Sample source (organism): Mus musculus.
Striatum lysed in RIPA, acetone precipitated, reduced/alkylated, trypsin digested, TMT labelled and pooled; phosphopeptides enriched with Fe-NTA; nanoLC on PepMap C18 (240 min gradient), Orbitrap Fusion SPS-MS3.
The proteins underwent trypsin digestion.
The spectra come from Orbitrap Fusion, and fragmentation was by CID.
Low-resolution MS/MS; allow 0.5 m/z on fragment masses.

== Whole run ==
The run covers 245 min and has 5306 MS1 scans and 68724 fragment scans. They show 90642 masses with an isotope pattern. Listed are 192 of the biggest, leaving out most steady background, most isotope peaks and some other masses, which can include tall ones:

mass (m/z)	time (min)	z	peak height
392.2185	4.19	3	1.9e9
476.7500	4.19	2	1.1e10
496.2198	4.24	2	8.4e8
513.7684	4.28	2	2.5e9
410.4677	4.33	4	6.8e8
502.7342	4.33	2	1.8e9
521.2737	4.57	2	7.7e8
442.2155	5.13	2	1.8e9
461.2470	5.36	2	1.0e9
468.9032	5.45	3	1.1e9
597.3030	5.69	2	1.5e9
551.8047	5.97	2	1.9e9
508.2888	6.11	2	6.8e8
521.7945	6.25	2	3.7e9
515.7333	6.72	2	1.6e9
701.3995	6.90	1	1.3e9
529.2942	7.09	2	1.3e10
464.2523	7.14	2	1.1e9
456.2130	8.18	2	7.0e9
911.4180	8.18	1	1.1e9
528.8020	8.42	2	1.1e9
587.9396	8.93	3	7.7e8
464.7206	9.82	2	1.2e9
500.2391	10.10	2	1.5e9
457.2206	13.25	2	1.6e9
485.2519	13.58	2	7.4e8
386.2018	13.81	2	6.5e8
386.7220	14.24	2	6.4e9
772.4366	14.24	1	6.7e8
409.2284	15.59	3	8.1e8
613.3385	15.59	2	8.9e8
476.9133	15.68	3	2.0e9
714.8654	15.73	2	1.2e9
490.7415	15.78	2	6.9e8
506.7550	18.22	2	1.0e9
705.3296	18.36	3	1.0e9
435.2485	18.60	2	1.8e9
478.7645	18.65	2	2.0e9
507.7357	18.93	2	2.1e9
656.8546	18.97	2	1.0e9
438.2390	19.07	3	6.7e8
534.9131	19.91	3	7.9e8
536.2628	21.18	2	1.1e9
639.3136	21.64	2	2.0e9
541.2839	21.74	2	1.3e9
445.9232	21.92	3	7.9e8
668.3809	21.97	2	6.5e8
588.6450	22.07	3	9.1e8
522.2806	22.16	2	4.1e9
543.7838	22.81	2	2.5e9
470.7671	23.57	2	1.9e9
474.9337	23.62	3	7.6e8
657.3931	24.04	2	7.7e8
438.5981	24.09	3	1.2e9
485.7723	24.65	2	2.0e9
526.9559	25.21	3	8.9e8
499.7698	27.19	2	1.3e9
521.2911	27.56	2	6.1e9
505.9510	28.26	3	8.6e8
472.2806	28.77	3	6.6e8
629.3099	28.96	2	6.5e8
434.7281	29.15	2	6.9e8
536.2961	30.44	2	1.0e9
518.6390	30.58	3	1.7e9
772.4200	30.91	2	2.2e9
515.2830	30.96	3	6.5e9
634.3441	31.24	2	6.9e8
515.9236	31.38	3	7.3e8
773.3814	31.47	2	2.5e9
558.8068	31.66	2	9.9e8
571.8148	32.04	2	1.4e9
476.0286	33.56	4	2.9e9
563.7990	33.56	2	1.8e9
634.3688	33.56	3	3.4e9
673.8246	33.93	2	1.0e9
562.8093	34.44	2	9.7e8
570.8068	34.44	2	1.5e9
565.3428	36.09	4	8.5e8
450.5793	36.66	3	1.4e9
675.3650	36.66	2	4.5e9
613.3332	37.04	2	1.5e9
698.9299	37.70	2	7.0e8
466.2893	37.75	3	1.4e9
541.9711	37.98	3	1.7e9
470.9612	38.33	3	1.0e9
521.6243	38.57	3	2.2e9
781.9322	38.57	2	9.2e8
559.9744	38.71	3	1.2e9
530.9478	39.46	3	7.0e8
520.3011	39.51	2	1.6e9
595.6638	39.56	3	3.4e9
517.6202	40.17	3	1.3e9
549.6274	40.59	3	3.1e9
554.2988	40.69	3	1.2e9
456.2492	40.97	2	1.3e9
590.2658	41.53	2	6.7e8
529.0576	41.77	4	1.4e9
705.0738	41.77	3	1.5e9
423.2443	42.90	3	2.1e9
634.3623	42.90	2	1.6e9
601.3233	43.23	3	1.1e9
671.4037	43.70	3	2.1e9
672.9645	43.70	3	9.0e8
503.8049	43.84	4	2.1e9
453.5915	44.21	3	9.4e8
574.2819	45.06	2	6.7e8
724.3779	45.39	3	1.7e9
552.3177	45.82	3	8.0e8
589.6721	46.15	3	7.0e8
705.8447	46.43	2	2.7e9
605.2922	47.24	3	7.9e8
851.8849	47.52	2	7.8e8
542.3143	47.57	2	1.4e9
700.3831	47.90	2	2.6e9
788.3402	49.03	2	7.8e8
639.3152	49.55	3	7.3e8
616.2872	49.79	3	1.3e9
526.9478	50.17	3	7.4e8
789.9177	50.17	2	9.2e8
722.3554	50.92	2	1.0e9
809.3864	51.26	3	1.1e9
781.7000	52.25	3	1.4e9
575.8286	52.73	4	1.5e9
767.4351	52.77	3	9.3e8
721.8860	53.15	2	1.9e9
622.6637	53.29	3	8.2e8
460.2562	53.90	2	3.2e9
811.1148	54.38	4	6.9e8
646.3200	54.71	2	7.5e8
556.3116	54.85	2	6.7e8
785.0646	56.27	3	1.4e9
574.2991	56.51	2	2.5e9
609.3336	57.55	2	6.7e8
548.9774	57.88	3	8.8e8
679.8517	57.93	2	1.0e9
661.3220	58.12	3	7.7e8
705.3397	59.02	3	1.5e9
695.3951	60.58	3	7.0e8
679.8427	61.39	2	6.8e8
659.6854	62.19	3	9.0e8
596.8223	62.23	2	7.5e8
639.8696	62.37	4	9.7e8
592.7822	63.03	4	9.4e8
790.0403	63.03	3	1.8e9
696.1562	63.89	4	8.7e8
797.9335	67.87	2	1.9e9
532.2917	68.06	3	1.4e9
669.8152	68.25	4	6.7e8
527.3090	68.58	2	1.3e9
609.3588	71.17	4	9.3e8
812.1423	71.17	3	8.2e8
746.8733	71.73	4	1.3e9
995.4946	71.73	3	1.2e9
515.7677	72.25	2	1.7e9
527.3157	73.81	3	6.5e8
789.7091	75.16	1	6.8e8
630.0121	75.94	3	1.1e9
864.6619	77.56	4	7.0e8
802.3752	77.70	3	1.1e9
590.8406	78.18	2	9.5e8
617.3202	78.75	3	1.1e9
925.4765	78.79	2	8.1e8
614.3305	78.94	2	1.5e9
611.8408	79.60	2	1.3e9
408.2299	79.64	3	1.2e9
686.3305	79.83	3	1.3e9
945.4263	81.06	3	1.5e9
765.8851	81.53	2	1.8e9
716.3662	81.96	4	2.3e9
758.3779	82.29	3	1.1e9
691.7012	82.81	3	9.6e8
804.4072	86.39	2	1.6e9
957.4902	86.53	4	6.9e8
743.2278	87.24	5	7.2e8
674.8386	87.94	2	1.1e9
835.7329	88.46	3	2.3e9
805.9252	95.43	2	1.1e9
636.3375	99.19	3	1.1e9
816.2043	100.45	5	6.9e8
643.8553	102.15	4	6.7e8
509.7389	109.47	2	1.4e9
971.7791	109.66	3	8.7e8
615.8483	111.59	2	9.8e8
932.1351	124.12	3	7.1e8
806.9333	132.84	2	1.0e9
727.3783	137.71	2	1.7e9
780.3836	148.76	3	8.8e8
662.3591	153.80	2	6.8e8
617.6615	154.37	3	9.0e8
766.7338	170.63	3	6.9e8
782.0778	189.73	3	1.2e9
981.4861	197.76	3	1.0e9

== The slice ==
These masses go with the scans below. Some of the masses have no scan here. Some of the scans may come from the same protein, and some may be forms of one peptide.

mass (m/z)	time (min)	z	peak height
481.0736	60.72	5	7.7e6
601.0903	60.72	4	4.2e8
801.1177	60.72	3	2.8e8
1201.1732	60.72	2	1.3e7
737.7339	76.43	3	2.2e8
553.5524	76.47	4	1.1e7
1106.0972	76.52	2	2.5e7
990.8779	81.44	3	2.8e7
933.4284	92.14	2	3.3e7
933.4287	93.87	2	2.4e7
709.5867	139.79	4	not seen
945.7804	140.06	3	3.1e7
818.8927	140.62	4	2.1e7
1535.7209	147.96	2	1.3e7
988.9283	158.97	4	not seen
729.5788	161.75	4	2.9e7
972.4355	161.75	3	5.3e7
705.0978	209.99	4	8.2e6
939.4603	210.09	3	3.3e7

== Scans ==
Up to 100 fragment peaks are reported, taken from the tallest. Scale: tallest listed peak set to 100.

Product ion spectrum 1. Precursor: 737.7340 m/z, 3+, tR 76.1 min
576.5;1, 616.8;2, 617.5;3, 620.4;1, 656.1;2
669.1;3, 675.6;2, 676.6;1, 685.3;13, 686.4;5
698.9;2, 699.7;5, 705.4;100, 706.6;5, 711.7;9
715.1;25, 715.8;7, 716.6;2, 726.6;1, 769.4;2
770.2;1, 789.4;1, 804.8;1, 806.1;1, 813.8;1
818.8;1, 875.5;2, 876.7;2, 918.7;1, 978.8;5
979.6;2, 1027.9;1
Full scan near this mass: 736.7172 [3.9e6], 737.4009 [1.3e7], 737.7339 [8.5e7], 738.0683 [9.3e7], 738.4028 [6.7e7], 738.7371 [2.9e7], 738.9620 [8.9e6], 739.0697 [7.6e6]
Best candidate: [+229.1629]-EEQS[+79.9663]PVK[+229.1629]AEVAEK[+229.1629] (very strong)
From: Microtubule-associated protein 1B (Map1b, P14873)
Annotated peaks: 669.1 (b7++); 675.6 (y4); 676.6 (y4 isotope); 685.3 (b4-H3PO4); 686.4 (b4-H3PO4 isotope); 705.4 (precursor-H3PO4+++); 715.1 (y9++); 875.5 (y6); 876.7 (y6 isotope)

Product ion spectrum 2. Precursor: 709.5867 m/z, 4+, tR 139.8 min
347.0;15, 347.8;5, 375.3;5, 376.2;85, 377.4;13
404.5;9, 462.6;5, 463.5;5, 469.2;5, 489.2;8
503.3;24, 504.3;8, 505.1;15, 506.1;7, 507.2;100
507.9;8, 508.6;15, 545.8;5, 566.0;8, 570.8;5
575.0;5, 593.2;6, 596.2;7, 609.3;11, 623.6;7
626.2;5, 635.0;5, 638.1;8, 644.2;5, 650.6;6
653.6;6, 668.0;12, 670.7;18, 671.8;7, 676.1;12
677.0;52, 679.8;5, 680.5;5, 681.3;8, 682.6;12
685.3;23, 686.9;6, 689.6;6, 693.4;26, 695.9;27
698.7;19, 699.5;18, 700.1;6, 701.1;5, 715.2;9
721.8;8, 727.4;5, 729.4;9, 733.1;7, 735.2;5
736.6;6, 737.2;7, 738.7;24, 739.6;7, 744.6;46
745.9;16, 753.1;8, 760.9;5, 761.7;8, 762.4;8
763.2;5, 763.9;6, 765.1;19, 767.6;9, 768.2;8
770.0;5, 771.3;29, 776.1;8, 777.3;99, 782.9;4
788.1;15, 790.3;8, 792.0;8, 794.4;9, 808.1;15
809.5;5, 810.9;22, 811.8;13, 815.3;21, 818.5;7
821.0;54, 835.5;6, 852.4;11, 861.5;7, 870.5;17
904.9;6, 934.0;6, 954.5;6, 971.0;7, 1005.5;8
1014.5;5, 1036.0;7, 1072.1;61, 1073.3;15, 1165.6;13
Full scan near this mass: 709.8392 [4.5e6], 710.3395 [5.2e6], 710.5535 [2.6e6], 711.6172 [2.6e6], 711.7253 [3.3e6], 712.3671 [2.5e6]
Best candidate: [+229.1629]-IAELEEERS[+79.9663]QGSTSNSDWMK[+229.1629] (strong); [+229.1629]-IAELEEERSQGS[+79.9663]TSNSDWMK[+229.1629] (very weak)
These differ only in where the modification sits.
From: Microtubule-associated protein 1B (Map1b, P14873)
Annotated peaks (first sequence): 376.2 (y1); 377.4 (y1 isotope); 507.2 (y2); 635.0 (b9-H3PO4++); 685.3 (precursor-H3PO4++++); 693.4 (y3); 765.1 (y17+++); 790.3 (y4-H2O); 808.1 (y18+++ or y4); 870.5 (b13++); 1072.1 (b17++)

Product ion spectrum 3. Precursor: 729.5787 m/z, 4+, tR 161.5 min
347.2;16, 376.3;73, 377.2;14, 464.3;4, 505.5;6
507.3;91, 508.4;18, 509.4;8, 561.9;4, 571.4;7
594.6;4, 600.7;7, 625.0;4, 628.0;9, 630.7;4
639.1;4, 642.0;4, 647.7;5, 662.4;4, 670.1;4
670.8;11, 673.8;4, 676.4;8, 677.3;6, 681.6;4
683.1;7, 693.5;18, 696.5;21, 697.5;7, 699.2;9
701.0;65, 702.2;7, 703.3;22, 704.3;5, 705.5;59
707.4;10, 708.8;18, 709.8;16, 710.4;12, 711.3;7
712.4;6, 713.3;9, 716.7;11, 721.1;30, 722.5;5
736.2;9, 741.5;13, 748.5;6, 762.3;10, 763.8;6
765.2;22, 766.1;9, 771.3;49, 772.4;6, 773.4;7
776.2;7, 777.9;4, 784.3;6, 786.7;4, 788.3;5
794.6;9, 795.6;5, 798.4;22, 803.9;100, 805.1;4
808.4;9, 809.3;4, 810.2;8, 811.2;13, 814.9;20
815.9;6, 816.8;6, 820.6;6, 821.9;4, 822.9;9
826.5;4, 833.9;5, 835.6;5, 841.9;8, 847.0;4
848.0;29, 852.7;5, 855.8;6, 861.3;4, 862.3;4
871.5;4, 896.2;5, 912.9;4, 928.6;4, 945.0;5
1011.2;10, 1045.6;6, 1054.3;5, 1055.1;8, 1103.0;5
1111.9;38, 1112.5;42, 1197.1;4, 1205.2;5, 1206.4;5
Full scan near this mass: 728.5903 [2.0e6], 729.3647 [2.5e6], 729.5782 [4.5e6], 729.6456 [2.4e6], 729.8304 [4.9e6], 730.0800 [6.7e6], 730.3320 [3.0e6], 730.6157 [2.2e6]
Best candidate: [+229.1629]-IAELEEERSQGS[+79.9663]TS[+79.9663]NSDWMK[+229.1629] (very weak); [+229.1629]-IAELEEERSQGS[+79.9663]T[+79.9663]SNSDWMK[+229.1629] (very weak); [+229.1629]-IAELEEERS[+79.9663]QGS[+79.9663]TSNSDWMK[+229.1629] (very weak); [+229.1629]-IAELEEERSQGS[+79.9663]TSNS[+79.9663]DWMK[+229.1629] (very weak)
These differ only in where the modification sits.
From: Microtubule-associated protein 1B (Map1b, P14873), if the peptide is right
Annotated peaks (first sequence): 347.2 (y3++); 376.3 (y1); 377.2 (y1 isotope); 507.3 (y2); 508.4 (y2 isotope); 693.5 (y3); 705.5 (precursor-H3PO4++++); 736.2 (b11++); 771.3 (b12-H3PO4++); 808.4 (y4); 809.3 (y4 isotope); 1011.2 (b15++); 1111.9 (b17++)

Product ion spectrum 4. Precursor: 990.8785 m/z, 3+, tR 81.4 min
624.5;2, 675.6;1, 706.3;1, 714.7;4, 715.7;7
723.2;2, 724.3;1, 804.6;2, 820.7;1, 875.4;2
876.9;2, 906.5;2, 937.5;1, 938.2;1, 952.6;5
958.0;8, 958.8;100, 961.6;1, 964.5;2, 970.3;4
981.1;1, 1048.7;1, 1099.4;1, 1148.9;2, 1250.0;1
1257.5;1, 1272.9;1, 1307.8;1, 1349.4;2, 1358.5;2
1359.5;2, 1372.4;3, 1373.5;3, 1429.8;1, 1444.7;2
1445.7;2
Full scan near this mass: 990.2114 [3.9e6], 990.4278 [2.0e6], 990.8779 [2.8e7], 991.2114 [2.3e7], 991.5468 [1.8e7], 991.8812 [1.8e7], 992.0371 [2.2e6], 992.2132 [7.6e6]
Best candidate: [+229.1629]-EVSSK[+229.1629]EEQS[+79.9663]PVK[+229.1629]AEVAEK[+229.1629] (moderate); [+229.1629]-EVS[+79.9663]SK[+229.1629]EEQSPVK[+229.1629]AEVAEK[+229.1629] (very weak); [+229.1629]-EVSS[+79.9663]K[+229.1629]EEQSPVK[+229.1629]AEVAEK[+229.1629] (very weak)
These differ only in where the modification sits.
From: Microtubule-associated protein 1B (Map1b, P14873)
Annotated peaks (first sequence): 875.4 (y6); 958.0 (precursor-H3PO4+++); 1444.7 (b9-H3PO4)

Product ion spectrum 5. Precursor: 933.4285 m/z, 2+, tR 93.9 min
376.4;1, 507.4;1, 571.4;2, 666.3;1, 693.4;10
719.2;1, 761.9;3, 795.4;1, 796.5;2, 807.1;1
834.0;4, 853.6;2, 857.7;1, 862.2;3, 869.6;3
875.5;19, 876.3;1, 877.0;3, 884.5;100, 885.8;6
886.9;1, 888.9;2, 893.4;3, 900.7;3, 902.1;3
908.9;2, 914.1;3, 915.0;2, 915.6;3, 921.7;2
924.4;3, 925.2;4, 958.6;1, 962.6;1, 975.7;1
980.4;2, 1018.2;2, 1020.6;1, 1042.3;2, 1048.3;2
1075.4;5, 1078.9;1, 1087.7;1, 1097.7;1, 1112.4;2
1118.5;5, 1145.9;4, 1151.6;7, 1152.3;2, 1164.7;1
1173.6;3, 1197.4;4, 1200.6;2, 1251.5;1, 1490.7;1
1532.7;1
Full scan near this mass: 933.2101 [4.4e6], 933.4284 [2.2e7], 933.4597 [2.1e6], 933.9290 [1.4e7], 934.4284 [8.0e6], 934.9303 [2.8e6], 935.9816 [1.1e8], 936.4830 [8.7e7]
Best candidate: [+229.1629]-SQGS[+79.9663]TSNSDWMK[+229.1629] (very weak); [+229.1629]-SQGSTSNS[+79.9663]DWMK[+229.1629] (very weak); [+229.1629]-S[+79.9663]QGSTSNSDWMK[+229.1629] (very weak); [+229.1629]-SQGSTS[+79.9663]NSDWMK[+229.1629] (very weak)
These differ only in where the modification sits.
From: Microtubule-associated protein 1B (Map1b, P14873)
Annotated peaks (first sequence): 571.4 (b4-H3PO4); 693.4 (y3); 884.5 (precursor-H3PO4++); 924.4 (precursor-H2O++); 1075.4 (b9-H3PO4); 1173.6 (b9); 1197.4 (y8)

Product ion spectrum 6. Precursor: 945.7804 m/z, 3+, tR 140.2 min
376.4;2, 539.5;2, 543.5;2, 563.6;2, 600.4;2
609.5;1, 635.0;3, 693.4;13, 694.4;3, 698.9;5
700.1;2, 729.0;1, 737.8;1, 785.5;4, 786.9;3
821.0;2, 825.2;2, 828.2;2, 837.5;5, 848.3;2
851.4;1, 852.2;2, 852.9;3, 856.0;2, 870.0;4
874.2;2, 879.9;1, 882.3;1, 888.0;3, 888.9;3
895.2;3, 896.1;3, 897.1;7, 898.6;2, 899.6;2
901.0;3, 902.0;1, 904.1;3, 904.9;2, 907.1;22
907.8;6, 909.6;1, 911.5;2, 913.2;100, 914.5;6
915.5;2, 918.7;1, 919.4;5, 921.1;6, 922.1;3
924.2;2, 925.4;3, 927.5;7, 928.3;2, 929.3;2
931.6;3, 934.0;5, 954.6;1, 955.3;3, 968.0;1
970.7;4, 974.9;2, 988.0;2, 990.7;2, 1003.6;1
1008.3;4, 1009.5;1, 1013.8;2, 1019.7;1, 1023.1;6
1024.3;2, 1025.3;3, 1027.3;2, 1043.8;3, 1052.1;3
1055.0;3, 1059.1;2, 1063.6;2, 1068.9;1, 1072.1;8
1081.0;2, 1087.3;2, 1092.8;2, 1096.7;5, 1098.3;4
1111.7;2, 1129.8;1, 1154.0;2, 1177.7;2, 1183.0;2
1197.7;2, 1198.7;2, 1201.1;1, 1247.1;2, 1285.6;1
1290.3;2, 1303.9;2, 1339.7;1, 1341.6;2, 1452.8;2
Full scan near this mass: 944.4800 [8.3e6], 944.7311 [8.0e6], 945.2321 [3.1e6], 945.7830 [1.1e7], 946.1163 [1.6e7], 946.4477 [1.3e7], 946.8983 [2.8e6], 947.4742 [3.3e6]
Best candidate: [+229.1629]-IAELEEERS[+79.9663]QGSTSNSDWMK[+229.1629] (strong)
From: Microtubule-associated protein 1B (Map1b, P14873)
Annotated peaks: 543.5 (b3); 635.0 (b9-H3PO4++); 693.4 (y3); 694.4 (y3 isotope); 698.9 (b10-H3PO4++); 785.5 (b5); 897.1 (y13++); 913.2 (precursor-H3PO4+++); 914.5 (b6); 915.5 (b6 isotope); 1023.1 (b17-H3PO4++); 1043.8 (b7); 1072.1 (b17++); 1096.7 (y7)

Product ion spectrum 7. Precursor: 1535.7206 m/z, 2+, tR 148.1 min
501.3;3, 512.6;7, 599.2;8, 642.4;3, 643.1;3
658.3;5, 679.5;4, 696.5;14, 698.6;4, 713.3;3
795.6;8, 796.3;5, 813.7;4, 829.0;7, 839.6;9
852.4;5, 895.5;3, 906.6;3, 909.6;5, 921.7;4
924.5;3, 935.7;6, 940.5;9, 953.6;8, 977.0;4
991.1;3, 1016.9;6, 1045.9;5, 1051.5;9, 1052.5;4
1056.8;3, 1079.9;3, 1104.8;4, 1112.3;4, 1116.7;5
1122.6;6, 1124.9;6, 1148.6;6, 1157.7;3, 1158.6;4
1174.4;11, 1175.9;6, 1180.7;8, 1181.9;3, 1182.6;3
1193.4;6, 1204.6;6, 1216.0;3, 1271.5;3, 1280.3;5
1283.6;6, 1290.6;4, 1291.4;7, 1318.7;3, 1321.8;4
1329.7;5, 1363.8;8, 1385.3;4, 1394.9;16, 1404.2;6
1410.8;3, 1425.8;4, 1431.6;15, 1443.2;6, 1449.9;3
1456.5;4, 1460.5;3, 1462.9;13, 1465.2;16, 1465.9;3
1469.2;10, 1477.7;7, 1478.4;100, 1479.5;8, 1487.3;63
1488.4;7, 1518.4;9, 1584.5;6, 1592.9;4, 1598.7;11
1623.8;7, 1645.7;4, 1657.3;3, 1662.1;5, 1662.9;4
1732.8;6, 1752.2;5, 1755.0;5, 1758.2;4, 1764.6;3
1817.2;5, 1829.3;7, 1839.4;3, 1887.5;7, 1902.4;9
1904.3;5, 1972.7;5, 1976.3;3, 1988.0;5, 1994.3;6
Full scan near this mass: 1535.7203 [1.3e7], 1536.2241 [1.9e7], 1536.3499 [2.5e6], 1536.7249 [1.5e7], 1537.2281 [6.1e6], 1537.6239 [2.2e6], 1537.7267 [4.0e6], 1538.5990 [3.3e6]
Best candidate: [+42.0106]-ATVVVEATEPEPSGSIGNPAASTS[+79.9663]PSLSHR (moderate); [+42.0106]-ATVVVEATEPEPSGSIGNPAAS[+79.9663]TSPSLSHR (very weak); [+42.0106]-ATVVVEATEPEPSGSIGNPAAST[+79.9663]SPSLSHR (very weak)
These differ only in where the modification sits.
From: Microtubule-associated protein 1B (Map1b, P14873)
Annotated peaks (first sequence): 599.2 (y5); 679.5 (y6-NH3); 696.5 (y6); 795.6 (b8-H2O); 813.7 (b8); 924.5 (b9-H2O); 953.6 (y9-H3PO4); 1051.5 (y9); 1052.5 (y9 isotope); 1122.6 (y10); 1290.6 (y12); 1363.8 (y14-H3PO4)

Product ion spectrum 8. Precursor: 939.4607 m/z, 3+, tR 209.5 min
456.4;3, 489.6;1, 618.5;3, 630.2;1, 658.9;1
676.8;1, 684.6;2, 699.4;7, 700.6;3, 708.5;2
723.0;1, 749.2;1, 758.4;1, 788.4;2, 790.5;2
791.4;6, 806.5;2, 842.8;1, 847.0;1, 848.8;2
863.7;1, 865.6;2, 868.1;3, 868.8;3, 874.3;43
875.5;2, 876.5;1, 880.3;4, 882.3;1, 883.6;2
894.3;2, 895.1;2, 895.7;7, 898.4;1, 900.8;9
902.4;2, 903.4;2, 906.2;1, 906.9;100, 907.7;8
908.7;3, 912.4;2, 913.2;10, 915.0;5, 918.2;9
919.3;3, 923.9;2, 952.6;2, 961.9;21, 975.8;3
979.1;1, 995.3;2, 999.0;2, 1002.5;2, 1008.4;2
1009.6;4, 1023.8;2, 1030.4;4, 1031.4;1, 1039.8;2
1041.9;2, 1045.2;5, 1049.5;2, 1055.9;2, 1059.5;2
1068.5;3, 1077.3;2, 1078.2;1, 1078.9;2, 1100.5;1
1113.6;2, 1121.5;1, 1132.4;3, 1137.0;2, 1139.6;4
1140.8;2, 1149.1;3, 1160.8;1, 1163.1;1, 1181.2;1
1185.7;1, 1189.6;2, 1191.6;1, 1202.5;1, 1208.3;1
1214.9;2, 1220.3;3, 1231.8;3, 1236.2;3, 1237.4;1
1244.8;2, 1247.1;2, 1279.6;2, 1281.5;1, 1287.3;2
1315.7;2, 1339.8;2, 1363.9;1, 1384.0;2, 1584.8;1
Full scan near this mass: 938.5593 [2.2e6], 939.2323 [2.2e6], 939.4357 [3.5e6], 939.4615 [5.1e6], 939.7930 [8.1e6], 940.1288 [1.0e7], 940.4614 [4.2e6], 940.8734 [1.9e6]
Best candidate: [+229.1629]-S[+79.9663]LMSS[+79.9663]PEDLTK[+229.1629]DFEELK[+229.1629] (weak); [+229.1629]-SLMS[+79.9663]S[+79.9663]PEDLTK[+229.1629]DFEELK[+229.1629] (weak)
These differ only in where the modification sits.
From: Microtubule-associated protein 1B (Map1b, P14873)
Annotated peaks (first sequence): 618.5 (y3); 848.8 (y10++); 906.9 (precursor-H3PO4+++); 913.2 (y11++ or b12-H3PO4++); 961.9 (y12++ or b12++); 1009.6 (y6); 1045.2 (y13++)

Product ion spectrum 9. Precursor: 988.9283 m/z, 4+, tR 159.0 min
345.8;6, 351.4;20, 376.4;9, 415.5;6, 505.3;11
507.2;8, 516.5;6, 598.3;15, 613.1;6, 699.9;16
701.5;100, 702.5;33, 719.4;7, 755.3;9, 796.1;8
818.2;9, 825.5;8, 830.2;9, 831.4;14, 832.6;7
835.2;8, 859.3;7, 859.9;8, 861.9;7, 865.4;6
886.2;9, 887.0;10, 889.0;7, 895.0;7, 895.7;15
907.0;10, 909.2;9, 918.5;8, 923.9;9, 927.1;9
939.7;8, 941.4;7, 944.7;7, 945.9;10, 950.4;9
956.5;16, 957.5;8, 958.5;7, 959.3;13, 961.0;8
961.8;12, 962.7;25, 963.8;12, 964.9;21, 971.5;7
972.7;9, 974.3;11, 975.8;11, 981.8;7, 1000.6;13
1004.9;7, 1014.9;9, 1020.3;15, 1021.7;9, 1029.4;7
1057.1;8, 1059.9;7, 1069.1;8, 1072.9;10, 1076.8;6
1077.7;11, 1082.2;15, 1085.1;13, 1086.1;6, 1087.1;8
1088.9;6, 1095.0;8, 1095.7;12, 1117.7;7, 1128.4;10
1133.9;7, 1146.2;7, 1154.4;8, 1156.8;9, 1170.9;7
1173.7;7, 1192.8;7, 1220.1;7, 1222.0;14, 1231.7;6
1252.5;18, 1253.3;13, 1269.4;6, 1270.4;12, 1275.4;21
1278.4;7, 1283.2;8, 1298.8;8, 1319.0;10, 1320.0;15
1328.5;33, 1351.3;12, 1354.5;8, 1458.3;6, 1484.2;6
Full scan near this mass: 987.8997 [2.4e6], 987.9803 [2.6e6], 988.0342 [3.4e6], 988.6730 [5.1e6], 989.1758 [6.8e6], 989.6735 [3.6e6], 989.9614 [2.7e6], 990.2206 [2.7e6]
Best candidate: [+229.1629]-GSAES[+79.9663]PDEGITTTEGEGEC[+57.0215]EQT[+79.9663]PEELEPVEK[+229.1629] (very weak); [+229.1629]-GSAES[+79.9663]PDEGITT[+79.9663]TEGEGEC[+57.0215]EQTPEELEPVEK[+229.1629] (very weak); [+229.1629]-GSAES[+79.9663]PDEGIT[+79.9663]TTEGEGEC[+57.0215]EQTPEELEPVEK[+229.1629] (very weak); [+229.1629]-GSAES[+79.9663]PDEGITTT[+79.9663]EGEGEC[+57.0215]EQTPEELEPVEK[+229.1629] (very weak)
These differ only in where the modification sits.
From: Microtubule-associated protein 1B (Map1b, P14873), if the peptide is right
Annotated peaks (first sequence): 351.4 (y4++); 376.4 (y1); 505.3 (y2); 701.5 (y4); 702.5 (y4 isotope); 887.0 (b16-H3PO4++); 1059.9 (b19-H3PO4++); 1173.7 (b20++); 1252.5 (b10); 1253.3 (b10 isotope); 1298.8 (y9); 1319.0 (b22-H2O++); 1328.5 (b22++); 1351.3 (y21++)

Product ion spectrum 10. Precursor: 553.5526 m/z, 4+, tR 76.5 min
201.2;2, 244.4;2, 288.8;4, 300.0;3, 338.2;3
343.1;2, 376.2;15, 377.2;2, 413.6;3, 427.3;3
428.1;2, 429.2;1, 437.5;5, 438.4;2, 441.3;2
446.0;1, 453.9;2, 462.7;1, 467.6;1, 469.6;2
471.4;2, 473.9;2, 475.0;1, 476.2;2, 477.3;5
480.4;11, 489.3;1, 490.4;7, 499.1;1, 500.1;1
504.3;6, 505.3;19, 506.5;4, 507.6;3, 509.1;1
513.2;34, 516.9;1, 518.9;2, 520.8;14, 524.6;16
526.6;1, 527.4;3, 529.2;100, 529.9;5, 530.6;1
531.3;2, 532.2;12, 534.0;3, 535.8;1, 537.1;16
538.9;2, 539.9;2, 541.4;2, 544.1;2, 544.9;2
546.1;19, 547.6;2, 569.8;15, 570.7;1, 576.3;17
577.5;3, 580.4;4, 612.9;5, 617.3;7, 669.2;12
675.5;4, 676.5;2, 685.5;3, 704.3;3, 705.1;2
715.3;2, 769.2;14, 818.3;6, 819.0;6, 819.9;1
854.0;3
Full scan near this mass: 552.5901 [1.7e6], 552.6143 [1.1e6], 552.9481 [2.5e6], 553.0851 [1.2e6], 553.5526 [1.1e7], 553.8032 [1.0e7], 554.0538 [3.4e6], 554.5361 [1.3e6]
Best candidate: [+229.1629]-EEQS[+79.9663]PVK[+229.1629]AEVAEK[+229.1629] (very strong)
From: Microtubule-associated protein 1B (Map1b, P14873)
Annotated peaks: 376.2 (y1); 377.2 (y1 isotope); 505.3 (y2); 529.2 (precursor-H3PO4++++); 576.3 (y3); 577.5 (y3 isotope); 669.2 (b7++); 675.5 (y4); 676.5 (y4 isotope); 769.2 (b9++)

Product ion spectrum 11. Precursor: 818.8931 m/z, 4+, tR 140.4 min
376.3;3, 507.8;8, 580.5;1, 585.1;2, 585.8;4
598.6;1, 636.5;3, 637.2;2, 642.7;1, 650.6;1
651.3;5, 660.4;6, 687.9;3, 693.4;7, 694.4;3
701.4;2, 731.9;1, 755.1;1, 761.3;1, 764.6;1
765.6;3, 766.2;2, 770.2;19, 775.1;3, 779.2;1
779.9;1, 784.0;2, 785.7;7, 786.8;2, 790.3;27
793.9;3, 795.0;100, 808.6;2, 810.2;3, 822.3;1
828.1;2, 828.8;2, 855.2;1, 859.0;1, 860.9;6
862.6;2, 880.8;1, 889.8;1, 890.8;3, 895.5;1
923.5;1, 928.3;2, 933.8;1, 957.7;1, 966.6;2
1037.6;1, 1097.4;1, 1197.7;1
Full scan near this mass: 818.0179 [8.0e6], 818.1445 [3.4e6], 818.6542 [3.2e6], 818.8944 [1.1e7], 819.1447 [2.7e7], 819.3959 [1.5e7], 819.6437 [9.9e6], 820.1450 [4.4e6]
Best candidate: [+229.1629]-K[+229.1629]IAELEEERS[+79.9663]QGS[+79.9663]TSNSDWMK[+229.1629] (very weak); [+229.1629]-K[+229.1629]IAELEEERSQGS[+79.9663]TS[+79.9663]NSDWMK[+229.1629] (very weak); [+229.1629]-K[+229.1629]IAELEEERS[+79.9663]QGSTS[+79.9663]NSDWMK[+229.1629] (very weak); [+229.1629]-K[+229.1629]IAELEEERSQGS[+79.9663]T[+79.9663]SNSDWMK[+229.1629] (very weak)
These differ only in where the modification sits.
From: Microtubule-associated protein 1B (Map1b, P14873), if the peptide is right
Annotated peaks (first sequence): 376.3 (y1); 636.5 (b7++); 660.4 (b13-H3PO4+++); 693.4 (y3); 694.4 (y3 isotope); 770.2 (b9-H2O++); 808.6 (y4); 810.2 (y12-H3PO4++)

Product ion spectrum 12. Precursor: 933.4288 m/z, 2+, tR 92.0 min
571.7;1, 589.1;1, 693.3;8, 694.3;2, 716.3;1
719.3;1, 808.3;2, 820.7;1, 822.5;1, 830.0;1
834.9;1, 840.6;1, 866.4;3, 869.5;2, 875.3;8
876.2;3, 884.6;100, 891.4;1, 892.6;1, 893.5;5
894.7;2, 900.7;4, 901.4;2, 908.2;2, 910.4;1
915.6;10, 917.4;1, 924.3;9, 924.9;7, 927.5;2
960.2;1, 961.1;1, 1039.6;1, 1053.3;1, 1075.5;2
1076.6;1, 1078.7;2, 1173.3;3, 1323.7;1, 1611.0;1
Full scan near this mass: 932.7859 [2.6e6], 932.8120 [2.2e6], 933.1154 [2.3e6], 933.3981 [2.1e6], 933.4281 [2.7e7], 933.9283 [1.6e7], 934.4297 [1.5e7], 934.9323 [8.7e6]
Best candidate: [+229.1629]-SQGSTSNS[+79.9663]DWMK[+229.1629] (moderate); [+229.1629]-SQGSTS[+79.9663]NSDWMK[+229.1629] (very weak)
These differ only in where the modification sits.
From: Microtubule-associated protein 1B (Map1b, P14873)
Annotated peaks (first sequence): 693.3 (y3); 694.3 (y3 isotope); 884.6 (precursor-H3PO4++); 924.3 (precursor-H2O++); 1075.5 (b9-H3PO4); 1076.6 (b9-H3PO4 isotope); 1173.3 (b9)

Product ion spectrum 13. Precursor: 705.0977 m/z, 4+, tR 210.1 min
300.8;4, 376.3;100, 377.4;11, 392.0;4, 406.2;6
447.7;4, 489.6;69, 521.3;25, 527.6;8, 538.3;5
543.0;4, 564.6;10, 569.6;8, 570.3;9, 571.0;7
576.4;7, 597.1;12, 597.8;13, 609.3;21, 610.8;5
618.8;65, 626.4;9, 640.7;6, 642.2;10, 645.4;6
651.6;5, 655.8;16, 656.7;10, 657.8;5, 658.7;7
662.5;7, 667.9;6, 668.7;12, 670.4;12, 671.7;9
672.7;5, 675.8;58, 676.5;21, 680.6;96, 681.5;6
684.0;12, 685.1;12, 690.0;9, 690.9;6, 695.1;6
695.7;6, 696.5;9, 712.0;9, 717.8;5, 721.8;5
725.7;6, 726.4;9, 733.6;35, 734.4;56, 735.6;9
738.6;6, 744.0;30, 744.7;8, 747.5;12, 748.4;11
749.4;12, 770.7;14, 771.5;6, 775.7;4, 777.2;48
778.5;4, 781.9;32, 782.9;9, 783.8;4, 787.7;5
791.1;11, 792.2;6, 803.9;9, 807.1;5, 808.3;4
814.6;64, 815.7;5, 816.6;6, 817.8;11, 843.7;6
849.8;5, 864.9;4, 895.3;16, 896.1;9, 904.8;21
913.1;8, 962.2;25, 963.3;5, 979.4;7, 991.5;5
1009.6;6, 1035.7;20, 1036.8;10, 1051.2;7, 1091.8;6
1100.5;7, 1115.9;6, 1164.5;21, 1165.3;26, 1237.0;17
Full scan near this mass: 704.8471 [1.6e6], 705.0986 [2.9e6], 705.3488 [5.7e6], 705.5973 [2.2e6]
Best candidate: [+229.1629]-SLMS[+79.9663]S[+79.9663]PEDLTK[+229.1629]DFEELK[+229.1629] with an M+1 precursor (weak); [+229.1629]-S[+79.9663]LMSS[+79.9663]PEDLTK[+229.1629]DFEELK[+229.1629] with an M+1 precursor (very weak); [+229.1629]-S[+79.9663]LMS[+79.9663]SPEDLTK[+229.1629]DFEELK[+229.1629] with an M+1 precursor (very weak)
These differ only in where the modification sits.
From: Microtubule-associated protein 1B (Map1b, P14873)
Annotated peaks (first sequence): 376.3 (y1); 377.4 (y1 isotope); 489.6 (y2); 618.8 (b8++); 626.4 (b9-H3PO4++); 675.8 (b9++); 680.6 (precursor-H3PO4++++); 684.0 (y7++); 734.4 (y8++); 747.5 (y4); 791.1 (y9++); 895.3 (b5); 896.1 (b5 isotope); 1009.6 (y6); 1035.7 (b13++); 1051.2 (b14-H3PO4++); 1115.9 (b15-H3PO4++); 1164.5 (b15++)

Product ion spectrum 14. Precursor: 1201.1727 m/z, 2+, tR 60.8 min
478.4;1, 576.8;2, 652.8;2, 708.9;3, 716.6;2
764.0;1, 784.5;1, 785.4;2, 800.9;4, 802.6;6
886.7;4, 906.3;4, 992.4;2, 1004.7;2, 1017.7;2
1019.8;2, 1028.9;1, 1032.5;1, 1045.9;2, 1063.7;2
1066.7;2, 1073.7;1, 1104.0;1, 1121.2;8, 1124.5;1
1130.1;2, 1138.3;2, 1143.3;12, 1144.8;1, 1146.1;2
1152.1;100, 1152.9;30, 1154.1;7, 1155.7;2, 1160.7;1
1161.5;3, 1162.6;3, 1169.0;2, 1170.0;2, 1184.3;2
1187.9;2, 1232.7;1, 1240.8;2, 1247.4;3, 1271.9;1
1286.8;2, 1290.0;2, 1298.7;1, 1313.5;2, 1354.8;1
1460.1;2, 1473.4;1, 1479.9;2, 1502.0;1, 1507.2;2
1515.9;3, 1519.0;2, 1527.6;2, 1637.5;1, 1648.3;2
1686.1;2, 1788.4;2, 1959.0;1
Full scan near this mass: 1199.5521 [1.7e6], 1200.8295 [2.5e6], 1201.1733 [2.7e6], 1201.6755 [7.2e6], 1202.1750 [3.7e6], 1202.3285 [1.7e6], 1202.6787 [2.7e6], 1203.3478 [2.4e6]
Best candidate: [+229.1629]-K[+229.1629]ES[+79.9663]K[+229.1629]EETPEVTK[+229.1629] (strong)
From: Microtubule-associated protein 1B (Map1b, P14873)
Annotated peaks: 802.6 (y5); 886.7 (y6-NH3); 1152.1 (precursor-H3PO4++); 1161.5 (y8); 1162.6 (y8 isotope); 1240.8 (b4); 1271.9 (b5-H3PO4); 1502.0 (b7-H3PO4); 1519.0 (y9)

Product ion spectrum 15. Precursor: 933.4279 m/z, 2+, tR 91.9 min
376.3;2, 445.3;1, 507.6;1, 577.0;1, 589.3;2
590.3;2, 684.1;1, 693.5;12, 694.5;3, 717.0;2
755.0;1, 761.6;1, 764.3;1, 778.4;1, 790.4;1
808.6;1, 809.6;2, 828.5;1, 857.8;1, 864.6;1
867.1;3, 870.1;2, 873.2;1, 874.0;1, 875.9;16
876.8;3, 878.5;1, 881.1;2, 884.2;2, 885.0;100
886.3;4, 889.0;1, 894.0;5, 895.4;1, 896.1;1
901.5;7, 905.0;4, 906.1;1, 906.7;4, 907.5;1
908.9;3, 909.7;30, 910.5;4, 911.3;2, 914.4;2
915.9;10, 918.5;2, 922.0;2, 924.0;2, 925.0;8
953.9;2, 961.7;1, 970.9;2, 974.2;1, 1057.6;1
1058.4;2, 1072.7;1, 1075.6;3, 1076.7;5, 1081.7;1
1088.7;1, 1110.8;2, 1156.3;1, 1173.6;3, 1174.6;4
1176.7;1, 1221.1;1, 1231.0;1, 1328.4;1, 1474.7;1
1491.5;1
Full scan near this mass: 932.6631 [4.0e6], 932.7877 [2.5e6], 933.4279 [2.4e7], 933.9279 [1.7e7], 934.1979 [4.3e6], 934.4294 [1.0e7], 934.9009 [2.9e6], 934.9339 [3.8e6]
Best candidate: [+229.1629]-SQGSTS[+79.9663]NSDWMK[+229.1629] (weak); [+229.1629]-SQGST[+79.9663]SNSDWMK[+229.1629] (very weak)
These differ only in where the modification sits.
From: Microtubule-associated protein 1B (Map1b, P14873)
Annotated peaks (first sequence): 693.5 (y3); 694.5 (y3 isotope); 1058.4 (b8); 1075.6 (b9-H3PO4); 1173.6 (b9)

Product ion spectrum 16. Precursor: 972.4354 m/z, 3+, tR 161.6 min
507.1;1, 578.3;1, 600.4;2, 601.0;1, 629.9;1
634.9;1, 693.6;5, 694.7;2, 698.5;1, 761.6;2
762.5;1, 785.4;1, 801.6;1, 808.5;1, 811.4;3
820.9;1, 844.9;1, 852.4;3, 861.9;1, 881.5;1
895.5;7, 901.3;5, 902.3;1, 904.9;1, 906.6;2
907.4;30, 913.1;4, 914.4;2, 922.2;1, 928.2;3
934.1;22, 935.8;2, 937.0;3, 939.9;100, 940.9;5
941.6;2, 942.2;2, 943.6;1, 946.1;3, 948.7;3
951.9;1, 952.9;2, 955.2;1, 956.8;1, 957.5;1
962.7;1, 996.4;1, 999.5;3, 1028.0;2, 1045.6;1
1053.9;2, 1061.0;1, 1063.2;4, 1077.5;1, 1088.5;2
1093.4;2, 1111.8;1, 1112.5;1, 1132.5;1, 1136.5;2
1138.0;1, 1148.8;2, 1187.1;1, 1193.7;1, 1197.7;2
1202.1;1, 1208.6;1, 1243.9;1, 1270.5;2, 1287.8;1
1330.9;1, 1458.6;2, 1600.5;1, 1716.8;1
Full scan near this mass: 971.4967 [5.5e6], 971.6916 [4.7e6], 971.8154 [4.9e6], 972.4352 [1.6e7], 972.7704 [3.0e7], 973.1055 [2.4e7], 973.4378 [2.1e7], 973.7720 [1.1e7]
Best candidate: [+229.1629]-IAELEEERS[+79.9663]QGS[+79.9663]TSNSDWMK[+229.1629] (weak); [+229.1629]-IAELEEERS[+79.9663]QGSTS[+79.9663]NSDWMK[+229.1629] (very weak); [+229.1629]-IAELEEERS[+79.9663]QGST[+79.9663]SNSDWMK[+229.1629] (very weak); [+229.1629]-IAELEEERSQGS[+79.9663]TS[+79.9663]NSDWMK[+229.1629] (very weak)
These differ only in where the modification sits.
From: Microtubule-associated protein 1B (Map1b, P14873)
Annotated peaks (first sequence): 693.6 (y3); 694.7 (y3 isotope); 895.5 (y5); 901.3 (b13-H2O++); 937.0 (y13++); 939.9 (precursor-H3PO4+++); 952.9 (y14-H3PO4++); 1063.2 (b17-H3PO4++)

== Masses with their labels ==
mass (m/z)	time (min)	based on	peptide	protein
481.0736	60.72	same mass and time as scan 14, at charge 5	[+229.1629]-K[+229.1629]ES[+79.9663]K[+229.1629]EETPEVTK[+229.1629]	Map1b
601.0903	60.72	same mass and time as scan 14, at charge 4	[+229.1629]-K[+229.1629]ES[+79.9663]K[+229.1629]EETPEVTK[+229.1629]	Map1b
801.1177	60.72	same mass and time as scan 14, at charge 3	[+229.1629]-K[+229.1629]ES[+79.9663]K[+229.1629]EETPEVTK[+229.1629]	Map1b
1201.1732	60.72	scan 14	[+229.1629]-K[+229.1629]ES[+79.9663]K[+229.1629]EETPEVTK[+229.1629]	Map1b
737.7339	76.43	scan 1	[+229.1629]-EEQS[+79.9663]PVK[+229.1629]AEVAEK[+229.1629]	Map1b
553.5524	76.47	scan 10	[+229.1629]-EEQS[+79.9663]PVK[+229.1629]AEVAEK[+229.1629]	Map1b
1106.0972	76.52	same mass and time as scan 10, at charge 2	[+229.1629]-EEQS[+79.9663]PVK[+229.1629]AEVAEK[+229.1629]	Map1b
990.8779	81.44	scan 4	[+229.1629]-EVSSK[+229.1629]EEQS[+79.9663]PVK[+229.1629]AEVAEK[+229.1629] (site uncertain)	Map1b
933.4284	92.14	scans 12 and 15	[+229.1629]-SQGSTSNS[+79.9663]DWMK[+229.1629] (site uncertain)	Map1b
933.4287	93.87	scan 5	[+229.1629]-SQGS[+79.9663]TSNSDWMK[+229.1629] (site uncertain)	Map1b
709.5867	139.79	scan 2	[+229.1629]-IAELEEERS[+79.9663]QGSTSNSDWMK[+229.1629] (site uncertain)	Map1b
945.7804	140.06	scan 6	[+229.1629]-IAELEEERS[+79.9663]QGSTSNSDWMK[+229.1629]	Map1b
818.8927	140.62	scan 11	[+229.1629]-K[+229.1629]IAELEEERS[+79.9663]QGS[+79.9663]TSNSDWMK[+229.1629] (only a guess)	Map1b, if the peptide is right
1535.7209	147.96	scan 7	[+42.0106]-ATVVVEATEPEPSGSIGNPAASTS[+79.9663]PSLSHR (site uncertain)	Map1b
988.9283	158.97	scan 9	[+229.1629]-GSAES[+79.9663]PDEGITTTEGEGEC[+57.0215]EQT[+79.9663]PEELEPVEK[+229.1629] (only a guess)	Map1b, if the peptide is right
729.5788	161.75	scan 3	[+229.1629]-IAELEEERSQGS[+79.9663]TS[+79.9663]NSDWMK[+229.1629] (only a guess)	Map1b, if the peptide is right
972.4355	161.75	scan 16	[+229.1629]-IAELEEERS[+79.9663]QGS[+79.9663]TSNSDWMK[+229.1629] (site uncertain)	Map1b
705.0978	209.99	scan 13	[+229.1629]-SLMS[+79.9663]S[+79.9663]PEDLTK[+229.1629]DFEELK[+229.1629] with an M+1 precursor (site uncertain)	Map1b
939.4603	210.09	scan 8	[+229.1629]-S[+79.9663]LMSS[+79.9663]PEDLTK[+229.1629]DFEELK[+229.1629] (site uncertain)	Map1b

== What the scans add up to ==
- Scans 1, 2, 4, 5, 6, 7, 8, 10, 12, 13, 14, 15 and 16: 7 peptides of Microtubule-associated protein 1B (Map1b, P14873). These scans cover residues 2-31, 328-347, 559-570, 606-623 and 825-841 of its 2464 residues. Scans 3, 9 and 11 may belong here too.